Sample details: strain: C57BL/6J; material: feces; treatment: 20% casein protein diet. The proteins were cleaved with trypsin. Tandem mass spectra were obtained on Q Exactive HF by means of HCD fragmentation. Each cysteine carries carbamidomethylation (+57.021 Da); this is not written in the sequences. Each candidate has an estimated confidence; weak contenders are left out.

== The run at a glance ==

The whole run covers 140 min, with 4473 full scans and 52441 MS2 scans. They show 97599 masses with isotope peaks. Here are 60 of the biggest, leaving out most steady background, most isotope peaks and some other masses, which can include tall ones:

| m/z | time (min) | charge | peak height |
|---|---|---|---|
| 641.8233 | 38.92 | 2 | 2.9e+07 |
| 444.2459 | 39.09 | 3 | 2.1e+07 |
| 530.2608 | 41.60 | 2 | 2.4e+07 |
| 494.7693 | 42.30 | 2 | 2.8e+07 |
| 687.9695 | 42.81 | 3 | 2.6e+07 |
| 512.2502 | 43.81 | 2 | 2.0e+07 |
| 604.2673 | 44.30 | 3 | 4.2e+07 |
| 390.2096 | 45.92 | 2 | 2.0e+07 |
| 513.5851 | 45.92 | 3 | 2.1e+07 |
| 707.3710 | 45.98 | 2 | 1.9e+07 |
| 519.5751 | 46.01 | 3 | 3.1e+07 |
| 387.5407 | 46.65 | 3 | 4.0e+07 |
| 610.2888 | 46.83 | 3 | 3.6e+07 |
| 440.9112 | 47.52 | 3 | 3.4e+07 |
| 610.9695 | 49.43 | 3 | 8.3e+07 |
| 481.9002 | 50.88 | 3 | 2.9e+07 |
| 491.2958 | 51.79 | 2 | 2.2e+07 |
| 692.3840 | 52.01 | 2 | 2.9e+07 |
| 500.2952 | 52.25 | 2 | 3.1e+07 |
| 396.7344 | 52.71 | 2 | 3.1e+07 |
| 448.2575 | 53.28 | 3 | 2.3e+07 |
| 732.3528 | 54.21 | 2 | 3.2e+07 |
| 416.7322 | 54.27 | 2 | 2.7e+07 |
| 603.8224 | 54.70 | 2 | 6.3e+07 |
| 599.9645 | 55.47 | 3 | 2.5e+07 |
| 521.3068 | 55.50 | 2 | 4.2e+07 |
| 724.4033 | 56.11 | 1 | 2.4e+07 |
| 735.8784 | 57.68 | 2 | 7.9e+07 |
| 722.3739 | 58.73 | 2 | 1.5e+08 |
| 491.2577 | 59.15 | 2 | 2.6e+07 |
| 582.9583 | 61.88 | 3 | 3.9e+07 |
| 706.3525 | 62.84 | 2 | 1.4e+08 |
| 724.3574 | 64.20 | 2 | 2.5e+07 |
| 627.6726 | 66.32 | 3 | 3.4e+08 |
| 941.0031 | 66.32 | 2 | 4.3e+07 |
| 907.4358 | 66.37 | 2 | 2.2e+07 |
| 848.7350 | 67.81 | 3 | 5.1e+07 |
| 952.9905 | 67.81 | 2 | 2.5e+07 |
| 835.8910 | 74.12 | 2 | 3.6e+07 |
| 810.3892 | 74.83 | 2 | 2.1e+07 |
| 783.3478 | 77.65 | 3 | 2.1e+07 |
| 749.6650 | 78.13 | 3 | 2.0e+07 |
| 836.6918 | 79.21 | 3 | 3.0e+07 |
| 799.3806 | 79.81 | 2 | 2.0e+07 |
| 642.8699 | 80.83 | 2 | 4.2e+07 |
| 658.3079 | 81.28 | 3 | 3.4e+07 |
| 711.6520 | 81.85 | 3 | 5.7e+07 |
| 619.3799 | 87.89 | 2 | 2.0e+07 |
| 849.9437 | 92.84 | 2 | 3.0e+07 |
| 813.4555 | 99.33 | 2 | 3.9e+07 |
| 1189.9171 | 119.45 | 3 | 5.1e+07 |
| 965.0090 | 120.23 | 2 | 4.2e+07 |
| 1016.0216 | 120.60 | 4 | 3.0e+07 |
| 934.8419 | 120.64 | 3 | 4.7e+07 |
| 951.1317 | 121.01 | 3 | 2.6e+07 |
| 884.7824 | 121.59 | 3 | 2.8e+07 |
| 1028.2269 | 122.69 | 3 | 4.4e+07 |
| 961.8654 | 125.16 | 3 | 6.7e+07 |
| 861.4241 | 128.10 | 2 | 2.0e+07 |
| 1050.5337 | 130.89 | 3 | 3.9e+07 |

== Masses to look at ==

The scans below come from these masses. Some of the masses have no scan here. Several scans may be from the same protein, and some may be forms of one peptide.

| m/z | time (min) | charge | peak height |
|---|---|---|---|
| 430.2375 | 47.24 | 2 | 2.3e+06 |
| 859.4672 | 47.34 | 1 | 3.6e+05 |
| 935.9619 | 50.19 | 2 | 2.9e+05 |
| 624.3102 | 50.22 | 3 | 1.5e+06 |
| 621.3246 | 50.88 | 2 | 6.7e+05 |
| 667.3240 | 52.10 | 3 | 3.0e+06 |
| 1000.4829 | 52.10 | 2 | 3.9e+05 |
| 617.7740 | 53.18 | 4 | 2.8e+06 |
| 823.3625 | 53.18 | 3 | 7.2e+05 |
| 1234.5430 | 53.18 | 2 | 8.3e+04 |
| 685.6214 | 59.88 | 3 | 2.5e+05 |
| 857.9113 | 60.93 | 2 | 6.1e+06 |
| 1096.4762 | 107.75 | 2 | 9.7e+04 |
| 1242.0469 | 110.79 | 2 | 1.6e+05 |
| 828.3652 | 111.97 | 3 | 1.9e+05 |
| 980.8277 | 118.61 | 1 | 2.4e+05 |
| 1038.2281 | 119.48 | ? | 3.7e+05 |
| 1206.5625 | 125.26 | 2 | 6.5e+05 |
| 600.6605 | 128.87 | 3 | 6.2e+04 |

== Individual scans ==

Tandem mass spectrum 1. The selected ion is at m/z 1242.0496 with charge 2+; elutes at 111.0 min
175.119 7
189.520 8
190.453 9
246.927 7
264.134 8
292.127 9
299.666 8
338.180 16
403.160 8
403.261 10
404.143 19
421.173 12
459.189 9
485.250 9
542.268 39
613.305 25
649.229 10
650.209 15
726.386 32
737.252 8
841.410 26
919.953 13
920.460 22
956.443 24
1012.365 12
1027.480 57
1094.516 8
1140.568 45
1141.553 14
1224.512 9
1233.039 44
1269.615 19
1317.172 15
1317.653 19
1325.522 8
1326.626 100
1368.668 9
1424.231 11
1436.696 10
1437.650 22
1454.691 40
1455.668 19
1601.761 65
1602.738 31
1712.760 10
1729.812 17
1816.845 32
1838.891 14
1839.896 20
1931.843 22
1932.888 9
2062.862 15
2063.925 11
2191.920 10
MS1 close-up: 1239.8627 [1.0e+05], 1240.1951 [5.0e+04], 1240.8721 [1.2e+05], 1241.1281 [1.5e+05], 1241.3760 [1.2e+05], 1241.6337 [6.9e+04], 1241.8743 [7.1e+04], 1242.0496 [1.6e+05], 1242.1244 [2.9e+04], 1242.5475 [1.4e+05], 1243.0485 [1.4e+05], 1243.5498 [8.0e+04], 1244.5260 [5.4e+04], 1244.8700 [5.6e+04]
Best match: QYEMDSQFQGELADDLAGFYR, 0.99
Protein: Aminopeptidase N (Anpep, P97449, Mus musculus)
Marked peaks:
| m/z | ion |
|---|---|
| 1326.63 | y12 |
| 1601.76 | y14 |
| 1027.48 | y9 |
| 1140.57 | y10 |
| 1233.04 | prec-H2O²⁺ |
| 1454.69 | y13 |
| 542.27 | y4 |
| 726.39 | y6 |
| 1816.85 | y16 |
| 841.41 | y7 |
| 613.31 | y5 |
| 956.44 | y8 |
| 1437.65 | y13-NH3 |
| 1931.84 | y17 |
| 1269.62 | y11 |
| 404.14 | b3-NH3 |
| 1729.81 | y15 |
| 338.18 | y2 |
| 650.21 | b5-NH3 |
| 1012.37 | b8-NH3 |
| 421.17 | b3 |
| 1712.76 | y15-NH3 |
| 1436.70 | y13-H2O |
| 649.23 | b5-H2O |
| 2191.92 | y19 |
| 485.25 | y3 |
| 292.13 | b2 |
| 264.13 | a2 |
| 1325.52 | b11-H2O |
| 737.25 | b6-NH3 |
| 403.16 | b3-H2O |
| 175.12 | y1 |

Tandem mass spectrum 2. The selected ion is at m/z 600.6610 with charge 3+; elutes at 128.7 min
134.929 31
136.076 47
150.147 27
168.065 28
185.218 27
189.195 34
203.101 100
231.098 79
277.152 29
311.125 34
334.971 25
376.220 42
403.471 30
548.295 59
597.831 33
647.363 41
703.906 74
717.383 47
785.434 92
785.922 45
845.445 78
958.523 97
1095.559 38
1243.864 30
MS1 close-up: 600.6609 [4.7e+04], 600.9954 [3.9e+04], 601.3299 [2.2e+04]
Best match: TEYLVVHLQGSLVEGR, 0.99
Protein: Aminopeptidase N (Anpep, P97449, Mus musculus)
Marked peaks:
| m/z | ion |
|---|---|
| 203.10 | a2 |
| 958.52 | y9 |
| 785.43 | y14²⁺ |
| 231.10 | b2 |
| 845.45 | y8 |
| 703.91 | y13²⁺ |
| 548.30 | y10²⁺ |
| 136.08 | imm Y |
| 717.38 | y7 |
| 376.22 | int. YLV |
| 647.36 | y12²⁺ |
| 597.83 | y11²⁺ |
| 277.15 | int. YL |

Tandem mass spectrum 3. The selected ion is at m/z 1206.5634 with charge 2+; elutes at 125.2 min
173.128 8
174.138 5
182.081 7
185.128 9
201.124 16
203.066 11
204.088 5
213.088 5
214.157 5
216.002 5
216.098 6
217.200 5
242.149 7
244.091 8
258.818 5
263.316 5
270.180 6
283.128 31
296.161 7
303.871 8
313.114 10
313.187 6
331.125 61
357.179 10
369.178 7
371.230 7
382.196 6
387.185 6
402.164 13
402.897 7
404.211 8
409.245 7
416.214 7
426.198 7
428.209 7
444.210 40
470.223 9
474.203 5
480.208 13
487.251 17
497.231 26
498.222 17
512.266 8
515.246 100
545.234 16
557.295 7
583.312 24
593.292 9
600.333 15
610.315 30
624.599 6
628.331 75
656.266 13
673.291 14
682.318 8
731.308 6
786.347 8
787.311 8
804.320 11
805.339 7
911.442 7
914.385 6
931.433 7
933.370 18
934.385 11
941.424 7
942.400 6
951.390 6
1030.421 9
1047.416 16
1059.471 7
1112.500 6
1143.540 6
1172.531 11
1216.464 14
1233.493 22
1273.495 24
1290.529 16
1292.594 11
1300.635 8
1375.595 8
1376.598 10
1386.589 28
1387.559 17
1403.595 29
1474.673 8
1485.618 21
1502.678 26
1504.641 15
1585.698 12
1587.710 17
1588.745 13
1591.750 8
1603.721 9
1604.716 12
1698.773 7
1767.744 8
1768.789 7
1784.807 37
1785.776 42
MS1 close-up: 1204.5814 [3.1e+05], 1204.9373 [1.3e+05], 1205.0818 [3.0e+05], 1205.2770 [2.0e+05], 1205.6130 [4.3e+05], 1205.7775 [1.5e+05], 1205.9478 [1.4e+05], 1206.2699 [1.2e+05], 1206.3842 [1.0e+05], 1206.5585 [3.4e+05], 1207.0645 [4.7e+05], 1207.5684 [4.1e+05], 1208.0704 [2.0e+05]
Best match: SDQIALPDFNAGAMENWGLVTY, 0.90
Protein: Aminopeptidase N (Anpep, P97449, Mus musculus)
Marked peaks:
| m/z | ion |
|---|---|
| 515.25 | b5 |
| 628.33 | b6 |
| 331.13 | b3 |
| 444.21 | b4 |
| 1784.81 | y16 |
| 283.13 | y2 |
| 610.32 | b6-H2O |
| 497.23 | b5-H2O |
| 487.25 | a5 |
| 498.22 | b5-NH3 |
| 545.23 | int. PDFNA |
| 600.33 | a6 |
| 203.07 | b2 |
| 313.11 | b3-H2O |
| 357.18 | int. DQI |
| 371.23 | int. GLVT |
| 182.08 | y1 |
| 426.20 | b4-H2O |
| 416.21 | a4 |
| 382.20 | y3 |
| 1112.50 | y9 |
| 270.18 | int. GLV |
| 313.19 | int. QIA |

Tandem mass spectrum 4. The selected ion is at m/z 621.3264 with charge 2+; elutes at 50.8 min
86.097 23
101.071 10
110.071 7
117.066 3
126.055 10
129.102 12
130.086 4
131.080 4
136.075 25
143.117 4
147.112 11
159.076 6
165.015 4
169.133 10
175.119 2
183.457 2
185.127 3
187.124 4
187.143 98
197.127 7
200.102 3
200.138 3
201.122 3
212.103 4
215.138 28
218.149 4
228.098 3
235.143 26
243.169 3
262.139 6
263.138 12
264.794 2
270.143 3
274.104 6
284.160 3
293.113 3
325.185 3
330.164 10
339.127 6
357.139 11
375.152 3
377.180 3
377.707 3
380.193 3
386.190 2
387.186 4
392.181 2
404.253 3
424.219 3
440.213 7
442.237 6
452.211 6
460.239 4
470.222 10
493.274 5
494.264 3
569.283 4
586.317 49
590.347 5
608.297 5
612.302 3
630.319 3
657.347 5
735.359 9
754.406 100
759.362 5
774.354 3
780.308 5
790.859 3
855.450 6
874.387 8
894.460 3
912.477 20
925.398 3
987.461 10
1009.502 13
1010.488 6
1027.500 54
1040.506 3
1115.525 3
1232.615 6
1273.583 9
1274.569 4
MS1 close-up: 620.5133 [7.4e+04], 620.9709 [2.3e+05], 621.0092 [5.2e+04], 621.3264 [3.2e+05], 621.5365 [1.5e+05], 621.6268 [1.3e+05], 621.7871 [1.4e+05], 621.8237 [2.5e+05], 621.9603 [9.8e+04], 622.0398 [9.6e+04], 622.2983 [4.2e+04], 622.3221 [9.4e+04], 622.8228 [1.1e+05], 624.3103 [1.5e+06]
Best match: TLDGTPAPNIDK, 0.90
Protein: Aminopeptidase N (Anpep, P97449, Mus musculus)
Marked peaks:
| m/z | ion |
|---|---|
| 754.41 | y7 |
| 187.14 | a2 |
| 1027.50 | y10 |
| 586.32 | y5 |
| 215.14 | b2 |
| 86.10 | imm L/I |
| 912.48 | y9 |
| 129.10 | y1-H2O |
| 147.11 | y1 |
| 330.16 | b3 |
| 470.22 | b5-H2O |
| 735.36 | b8-H2O |
| 440.21 | int. PNID |
| 197.13 | b2-H2O |
| 855.45 | y8 |
| 159.08 | int. GT |
| 274.10 | int. DGT |
| 262.14 | y2 |
| 657.35 | y6 |
| 608.30 | int. PAPNID |
| 493.27 | int. PAPNI |
| 131.08 | int. GT-CO |
| 387.19 | b4 |
| 130.09 | y1-NH3 |
| 212.10 | int. PN |
| 377.71 | y7²⁺ |
| 894.46 | y9-H2O |
| 325.19 | int. PNI |
| 380.19 | int. PAPN |
| 270.14 | int. TPA |

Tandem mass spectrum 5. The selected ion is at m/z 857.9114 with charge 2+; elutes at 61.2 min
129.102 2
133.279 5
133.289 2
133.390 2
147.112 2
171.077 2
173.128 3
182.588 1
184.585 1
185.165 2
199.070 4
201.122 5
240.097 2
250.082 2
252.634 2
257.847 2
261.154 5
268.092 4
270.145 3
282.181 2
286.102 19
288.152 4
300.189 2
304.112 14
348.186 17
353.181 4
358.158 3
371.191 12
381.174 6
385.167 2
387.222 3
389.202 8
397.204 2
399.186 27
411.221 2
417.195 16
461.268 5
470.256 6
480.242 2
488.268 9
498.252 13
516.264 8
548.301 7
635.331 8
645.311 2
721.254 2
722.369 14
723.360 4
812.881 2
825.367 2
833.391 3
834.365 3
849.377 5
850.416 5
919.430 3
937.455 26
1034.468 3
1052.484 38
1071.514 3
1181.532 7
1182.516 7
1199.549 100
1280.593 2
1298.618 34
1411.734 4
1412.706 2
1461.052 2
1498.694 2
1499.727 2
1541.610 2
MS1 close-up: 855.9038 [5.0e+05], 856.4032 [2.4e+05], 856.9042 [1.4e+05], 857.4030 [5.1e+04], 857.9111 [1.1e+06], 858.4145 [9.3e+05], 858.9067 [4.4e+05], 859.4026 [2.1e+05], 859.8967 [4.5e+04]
Best match: ESSLVFDSQSSSISNK, 0.99
Protein: Aminopeptidase N (Anpep, P97449, Mus musculus)
Marked peaks:
| m/z | ion |
|---|---|
| 1199.55 | y11 |
| 1052.48 | y10 |
| 1298.62 | y12 |
| 399.19 | b4-H2O |
| 937.46 | y9 |
| 286.10 | b3-H2O |
| 348.19 | y3 |
| 417.20 | b4 |
| 722.37 | y7 |
| 304.11 | b3 |
| 498.25 | b5-H2O |
| 488.27 | a5 |
| 516.26 | b5 |
| 635.33 | y6 |
| 389.20 | a4 |
| 1182.52 | y11-NH3 |
| 1181.53 | y11-H2O |
| 548.30 | y5 |
| 261.15 | y2 |
| 461.27 | y4 |
| 201.12 | int. SL |
| 850.42 | y8 |
| 288.15 | int. SSL |
| 199.07 | b2-H2O |
| 173.13 | int. SL-CO |
| 270.15 | int. SSL-H2O |
| 1034.47 | y10-H2O |
| 387.22 | int. SSLV |
| 833.39 | y8-NH3 |
| 1280.59 | y12-H2O |
| 129.10 | y1-H2O |
| 282.18 | int. SLV-H2O |
| 300.19 | int. SLV |
| 147.11 | y1 |

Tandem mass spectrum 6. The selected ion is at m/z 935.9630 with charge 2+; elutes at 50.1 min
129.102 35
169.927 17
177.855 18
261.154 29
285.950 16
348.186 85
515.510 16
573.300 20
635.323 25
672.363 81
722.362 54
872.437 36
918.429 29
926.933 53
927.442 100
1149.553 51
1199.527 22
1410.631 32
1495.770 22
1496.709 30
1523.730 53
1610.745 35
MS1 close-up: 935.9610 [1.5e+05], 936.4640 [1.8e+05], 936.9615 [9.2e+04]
Compared with scan 5, the neutral mass is about 156.10 Da heavier. Recurring here: that scan's y2, y3, y6, y7 and y11. Moved by the same mass: that scan's b4 to 573.30 (b5 here), b5 to 672.36 (b6 here).
Best match: RESSLVFDSQSSSISNK, 0.90
Protein: Aminopeptidase N (Anpep, P97449, Mus musculus)
Marked peaks:
| m/z | ion |
|---|---|
| 927.44 | prec-NH3²⁺ |
| 348.19 | y3 |
| 672.36 | b6 |
| 722.36 | y7 |
| 1523.73 | b14 |
| 926.93 | prec-H2O²⁺ |
| 1149.55 | b10 |
| 1610.75 | b15 |
| 129.10 | y1-H2O |
| 1410.63 | b13 |
| 261.15 | y2 |
| 635.32 | y6 |
| 1199.53 | y11 |
| 573.30 | b5 |

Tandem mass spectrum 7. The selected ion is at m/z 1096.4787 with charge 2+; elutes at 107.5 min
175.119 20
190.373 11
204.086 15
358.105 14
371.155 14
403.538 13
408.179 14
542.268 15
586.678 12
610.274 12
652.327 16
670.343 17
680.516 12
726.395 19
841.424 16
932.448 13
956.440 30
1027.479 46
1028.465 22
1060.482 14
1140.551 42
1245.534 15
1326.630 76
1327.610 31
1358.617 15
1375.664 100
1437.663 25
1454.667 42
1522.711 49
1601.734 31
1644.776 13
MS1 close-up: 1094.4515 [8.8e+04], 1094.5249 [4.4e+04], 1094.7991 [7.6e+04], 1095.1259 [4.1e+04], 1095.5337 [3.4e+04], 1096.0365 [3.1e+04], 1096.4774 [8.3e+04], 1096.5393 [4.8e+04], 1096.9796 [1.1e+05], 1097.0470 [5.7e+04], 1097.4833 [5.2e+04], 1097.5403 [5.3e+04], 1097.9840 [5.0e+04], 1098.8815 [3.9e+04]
Compared with scan 1, the neutral mass is about 291.14 Da lighter. The peaks in common include scan 1's y6, y7, y8, y9, y10, y12, y13 and y14.
Best match: EMDSQFQGELADDLAGFYR, 0.99
Protein: Aminopeptidase N (Anpep, P97449, Mus musculus)
Marked peaks:
| m/z | ion |
|---|---|
| 1326.63 | y12 |
| 1027.48 | y9 |
| 1140.55 | y10 |
| 1454.67 | y13 |
| 1601.73 | y14 |
| 956.44 | y8 |
| 1437.66 | y13-NH3 |
| 175.12 | y1 |
| 726.40 | y6 |
| 841.42 | y7 |
| 542.27 | y4 |
| 358.11 | b3-H2O |

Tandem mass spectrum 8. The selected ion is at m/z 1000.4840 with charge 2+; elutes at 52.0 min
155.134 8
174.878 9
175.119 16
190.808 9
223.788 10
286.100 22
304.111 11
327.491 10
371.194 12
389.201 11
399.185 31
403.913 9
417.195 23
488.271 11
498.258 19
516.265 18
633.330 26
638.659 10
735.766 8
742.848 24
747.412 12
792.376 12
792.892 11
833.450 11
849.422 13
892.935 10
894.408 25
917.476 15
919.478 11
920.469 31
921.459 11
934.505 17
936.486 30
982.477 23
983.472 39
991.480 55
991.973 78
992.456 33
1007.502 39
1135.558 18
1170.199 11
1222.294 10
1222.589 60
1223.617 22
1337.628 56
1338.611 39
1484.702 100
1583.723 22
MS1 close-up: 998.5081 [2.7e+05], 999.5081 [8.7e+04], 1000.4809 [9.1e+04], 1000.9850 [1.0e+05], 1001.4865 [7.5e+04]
Relative to scan 5, this peptide measures about 285.15 Da heavier. The peaks in common include scan 5's b3, b4 and b5. Moved by the same mass: that scan's y3 to 633.33 (y5 here), y5 to 833.45 (y7 here), y6 to 920.47 (y8 here), y7 to 1007.50 (y9 here), y8 to 1135.56 (y10 here).
Best match: ESSLVFDSQSSSISNKER, 0.99
Protein: Aminopeptidase N (Anpep, P97449, Mus musculus)
Marked peaks:
| m/z | ion |
|---|---|
| 1484.70 | y13 |
| 991.97 | prec-NH3²⁺ |
| 1222.59 | y11 |
| 1337.63 | y12 |
| 991.48 | prec-H2O²⁺ |
| 1007.50 | y9 |
| 399.19 | b4-H2O |
| 920.47 | y8 |
| 633.33 | y5 |
| 742.85 | y13²⁺ |
| 417.20 | b4 |
| 286.10 | b3-H2O |
| 498.26 | b5-H2O |
| 516.27 | b5 |
| 1135.56 | y10 |
| 175.12 | y1 |
| 792.38 | y14²⁺ |
| 389.20 | a4 |
| 304.11 | b3 |
| 488.27 | a5 |
| 833.45 | y7 |

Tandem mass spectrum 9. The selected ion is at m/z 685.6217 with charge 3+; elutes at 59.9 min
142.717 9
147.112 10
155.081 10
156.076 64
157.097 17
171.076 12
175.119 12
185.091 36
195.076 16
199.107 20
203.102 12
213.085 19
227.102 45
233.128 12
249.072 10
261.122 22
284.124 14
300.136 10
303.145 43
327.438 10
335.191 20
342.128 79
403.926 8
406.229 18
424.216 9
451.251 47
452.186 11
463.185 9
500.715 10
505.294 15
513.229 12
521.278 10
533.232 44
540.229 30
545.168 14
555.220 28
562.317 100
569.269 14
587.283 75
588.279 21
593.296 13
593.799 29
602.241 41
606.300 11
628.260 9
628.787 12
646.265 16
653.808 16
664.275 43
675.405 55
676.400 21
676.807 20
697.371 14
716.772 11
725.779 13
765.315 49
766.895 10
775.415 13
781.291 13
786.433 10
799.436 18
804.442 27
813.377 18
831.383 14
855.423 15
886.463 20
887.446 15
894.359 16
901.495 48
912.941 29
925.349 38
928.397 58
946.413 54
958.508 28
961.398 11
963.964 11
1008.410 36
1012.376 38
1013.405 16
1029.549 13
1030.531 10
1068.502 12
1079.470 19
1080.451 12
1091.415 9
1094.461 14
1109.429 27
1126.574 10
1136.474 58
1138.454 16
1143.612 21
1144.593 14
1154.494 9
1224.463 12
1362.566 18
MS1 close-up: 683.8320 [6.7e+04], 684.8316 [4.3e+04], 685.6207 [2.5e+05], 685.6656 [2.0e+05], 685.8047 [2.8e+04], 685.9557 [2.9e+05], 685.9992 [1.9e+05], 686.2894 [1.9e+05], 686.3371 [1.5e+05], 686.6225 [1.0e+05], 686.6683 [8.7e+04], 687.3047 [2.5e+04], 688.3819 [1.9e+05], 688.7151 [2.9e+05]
Best match: ESKPYPEDPSCTMTEFH, 0.99
Protein: Aminopeptidase N (Anpep, P97449, Mus musculus)
Marked peaks:
| m/z | ion |
|---|---|
| 342.13 | int. PED |
| 587.28 | b5-H2O |
| 156.08 | y1 |
| 928.40 | b8-H2O |
| 946.41 | b8 |
| 765.32 | y6 |
| 533.23 | y4 |
| 303.15 | y2 |
| 664.28 | y5 |
| 602.24 | int. PYPED |
| 1012.38 | y8 |
| 925.35 | y7 |
| 555.22 | y9²⁺ |
| 1109.43 | y9 |
| 813.38 | b7-H2O |
| 646.27 | y5-H2O |
| 831.38 | b7 |
| 725.78 | y12²⁺ |
| 513.23 | b9-H2O²⁺ |
| 1224.46 | y10 |
| 716.77 | y12-H2O²⁺ |
| 1091.42 | y9-H2O |
| 463.19 | y7²⁺ |
| 424.22 | b4-H2O |

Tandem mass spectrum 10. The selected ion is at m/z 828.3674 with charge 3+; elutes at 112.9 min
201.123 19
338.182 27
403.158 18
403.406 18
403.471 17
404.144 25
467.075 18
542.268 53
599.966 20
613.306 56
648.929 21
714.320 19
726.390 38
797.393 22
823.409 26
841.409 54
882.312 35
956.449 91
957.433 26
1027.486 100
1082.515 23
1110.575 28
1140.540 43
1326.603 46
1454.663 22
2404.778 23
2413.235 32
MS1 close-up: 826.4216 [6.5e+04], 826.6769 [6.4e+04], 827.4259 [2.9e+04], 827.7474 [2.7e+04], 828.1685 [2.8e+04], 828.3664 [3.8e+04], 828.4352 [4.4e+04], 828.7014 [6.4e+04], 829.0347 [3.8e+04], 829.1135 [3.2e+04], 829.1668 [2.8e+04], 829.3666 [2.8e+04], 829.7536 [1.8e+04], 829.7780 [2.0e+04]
The same neutral mass as scan 1, in a different charge state, but 2 min later. Recurring here: that scan's y4, y5, y6, y7, y8, y9, y12 and y13.
Best match: QYEMDSQFQGELADDLAGFYR, 0.90
Protein: Aminopeptidase N (Anpep, P97449, Mus musculus)
Marked peaks:
| m/z | ion |
|---|---|
| 1027.49 | y9 |
| 956.45 | y8 |
| 613.31 | y5 |
| 841.41 | y7 |
| 542.27 | y4 |
| 1326.60 | y12 |
| 1140.54 | y10 |
| 726.39 | y6 |
| 882.31 | b7 |
| 338.18 | y2 |
| 957.43 | y17-H2O²⁺ |
| 823.41 | y7-H2O |
| 404.14 | b3-NH3 |
| 1454.66 | y13 |
| 403.16 | b3-H2O |

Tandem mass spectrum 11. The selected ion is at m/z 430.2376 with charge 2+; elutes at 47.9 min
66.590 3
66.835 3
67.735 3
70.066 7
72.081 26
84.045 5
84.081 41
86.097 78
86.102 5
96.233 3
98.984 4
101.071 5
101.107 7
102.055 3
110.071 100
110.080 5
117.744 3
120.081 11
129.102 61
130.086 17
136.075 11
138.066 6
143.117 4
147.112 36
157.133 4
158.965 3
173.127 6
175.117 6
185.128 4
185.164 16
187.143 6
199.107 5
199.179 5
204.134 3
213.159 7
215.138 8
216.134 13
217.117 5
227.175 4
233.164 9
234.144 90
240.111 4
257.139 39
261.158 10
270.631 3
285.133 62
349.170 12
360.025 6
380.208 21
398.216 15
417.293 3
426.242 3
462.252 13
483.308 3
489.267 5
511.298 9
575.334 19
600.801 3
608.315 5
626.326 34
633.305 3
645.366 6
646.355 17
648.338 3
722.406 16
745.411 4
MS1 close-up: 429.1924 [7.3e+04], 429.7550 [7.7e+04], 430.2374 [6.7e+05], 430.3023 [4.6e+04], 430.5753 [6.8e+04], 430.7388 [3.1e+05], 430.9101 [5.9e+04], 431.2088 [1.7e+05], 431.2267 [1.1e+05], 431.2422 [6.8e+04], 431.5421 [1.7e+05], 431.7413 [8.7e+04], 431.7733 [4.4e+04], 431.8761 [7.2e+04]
Best match: HFLLDSK, 0.99
Protein: Aminopeptidase N (Anpep, P97449, Mus musculus)
Marked peaks:
| m/z | ion |
|---|---|
| 110.07 | imm H |
| 234.14 | y2 |
| 86.10 | imm L/I |
| 285.13 | b2 |
| 129.10 | y1-H2O |
| 84.08 | imm K-NH3 |
| 257.14 | a2 |
| 147.11 | y1 |
| 626.33 | b5 |
| 380.21 | b3-H2O |
| 575.33 | y5 |
| 130.09 | y1-NH3 |
| 722.41 | y6 |
| 398.22 | b3 |
| 216.13 | y2-H2O |
| 462.25 | y4 |
| 349.17 | y3 |
| 120.08 | imm F |
| 261.16 | int. FL |
| 233.16 | int. FL-CO |
| 511.30 | b4 |
| 101.11 | imm K |
| 199.18 | int. LL-CO |
| 489.27 | int. FLLD |
| 608.32 | b5-H2O |
| 217.12 | y2-NH3 |
| 227.18 | int. LL |
| 483.31 | a4 |

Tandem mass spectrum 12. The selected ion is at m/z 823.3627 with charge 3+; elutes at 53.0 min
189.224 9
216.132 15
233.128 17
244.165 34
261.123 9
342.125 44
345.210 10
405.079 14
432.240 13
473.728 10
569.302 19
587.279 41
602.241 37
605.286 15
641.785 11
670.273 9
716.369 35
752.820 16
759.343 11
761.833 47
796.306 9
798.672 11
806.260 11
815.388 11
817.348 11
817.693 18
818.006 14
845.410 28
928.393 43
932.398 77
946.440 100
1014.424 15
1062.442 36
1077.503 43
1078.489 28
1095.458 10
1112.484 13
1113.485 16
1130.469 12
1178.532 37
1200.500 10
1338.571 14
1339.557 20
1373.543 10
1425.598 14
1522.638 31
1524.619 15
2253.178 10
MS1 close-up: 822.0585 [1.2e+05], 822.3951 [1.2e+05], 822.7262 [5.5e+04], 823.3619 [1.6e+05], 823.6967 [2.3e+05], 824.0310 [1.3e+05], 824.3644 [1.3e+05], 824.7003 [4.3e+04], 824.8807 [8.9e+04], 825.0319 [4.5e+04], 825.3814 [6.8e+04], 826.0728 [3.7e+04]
Against scan 9, the neutral mass is about 413.22 Da heavier. Shifted by that mass: that scan's y1 to 569.30 (y5 here), y2 to 716.37 (y6 here), y4 to 946.44 (y8 here), y5 to 1077.50 (y9 here), y6 to 1178.53 (y10 here).
Best match: ESKPYPEDPSCTMTEFHSTPK, 0.99
Protein: Aminopeptidase N (Anpep, P97449, Mus musculus)
Marked peaks:
| m/z | ion |
|---|---|
| 946.44 | y8 |
| 932.40 | y16²⁺ |
| 761.83 | y13²⁺ |
| 342.13 | int. PED |
| 928.39 | b8-H2O |
| 1077.50 | y9 |
| 587.28 | b5-H2O |
| 602.24 | int. PYPED |
| 1178.53 | y10 |
| 1062.44 | b18²⁺ |
| 716.37 | y6 |
| 244.17 | y2 |
| 1522.64 | b13 |
| 845.41 | y7 |
| 569.30 | y5 |
| 817.69 | prec-NH3³⁺ |
| 233.13 | int. PY-CO |
| 1113.49 | b10-NH3 |
| 752.82 | b13-H2O²⁺ |
| 216.13 | int. SK |
| 605.29 | b5 |
| 1425.60 | y12 |
| 1338.57 | y11 |
| 432.24 | y4 |
| 1112.48 | b10-H2O |
| 817.35 | prec-H2O³⁺ |
| 1373.54 | b12-H2O |
| 345.21 | y3 |
| 473.73 | y8²⁺ |
| 261.12 | int. PY |

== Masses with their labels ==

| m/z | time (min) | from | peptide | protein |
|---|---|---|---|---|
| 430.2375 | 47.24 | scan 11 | HFLLDSK | Anpep |
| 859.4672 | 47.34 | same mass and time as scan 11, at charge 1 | HFLLDSK | Anpep |
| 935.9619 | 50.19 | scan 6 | RESSLVFDSQSSSISNK | Anpep |
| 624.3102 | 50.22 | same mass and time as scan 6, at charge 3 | RESSLVFDSQSSSISNK | Anpep |
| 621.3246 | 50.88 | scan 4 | TLDGTPAPNIDK | Anpep |
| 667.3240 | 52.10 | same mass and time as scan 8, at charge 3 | ESSLVFDSQSSSISNKER | Anpep |
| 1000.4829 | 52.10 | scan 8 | ESSLVFDSQSSSISNKER | Anpep |
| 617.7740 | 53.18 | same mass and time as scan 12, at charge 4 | ESKPYPEDPSCTMTEFHSTPK | Anpep |
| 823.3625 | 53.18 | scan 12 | ESKPYPEDPSCTMTEFHSTPK | Anpep |
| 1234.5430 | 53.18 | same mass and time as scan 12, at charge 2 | ESKPYPEDPSCTMTEFHSTPK | Anpep |
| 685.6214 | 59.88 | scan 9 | ESKPYPEDPSCTMTEFH | Anpep |
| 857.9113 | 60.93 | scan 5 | ESSLVFDSQSSSISNK | Anpep |
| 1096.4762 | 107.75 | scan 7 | EMDSQFQGELADDLAGFYR | Anpep |
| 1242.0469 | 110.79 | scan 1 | QYEMDSQFQGELADDLAGFYR | Anpep |
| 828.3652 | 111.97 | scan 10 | QYEMDSQFQGELADDLAGFYR | Anpep |
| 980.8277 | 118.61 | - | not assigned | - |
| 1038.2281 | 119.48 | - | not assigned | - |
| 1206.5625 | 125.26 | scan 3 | SDQIALPDFNAGAMENWGLVTY | Anpep |
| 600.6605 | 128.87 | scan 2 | TEYLVVHLQGSLVEGR | Anpep |

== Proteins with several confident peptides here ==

- Scans 1, 2, 3, 4, 5, 6, 7, 8, 9, 10, 11 and 12: 11 peptides of Aminopeptidase N (Anpep, P97449, Mus musculus). These scans cover residues 141-152, 159-195, 253-273, 340-380 and 565-571 of its 966 residues.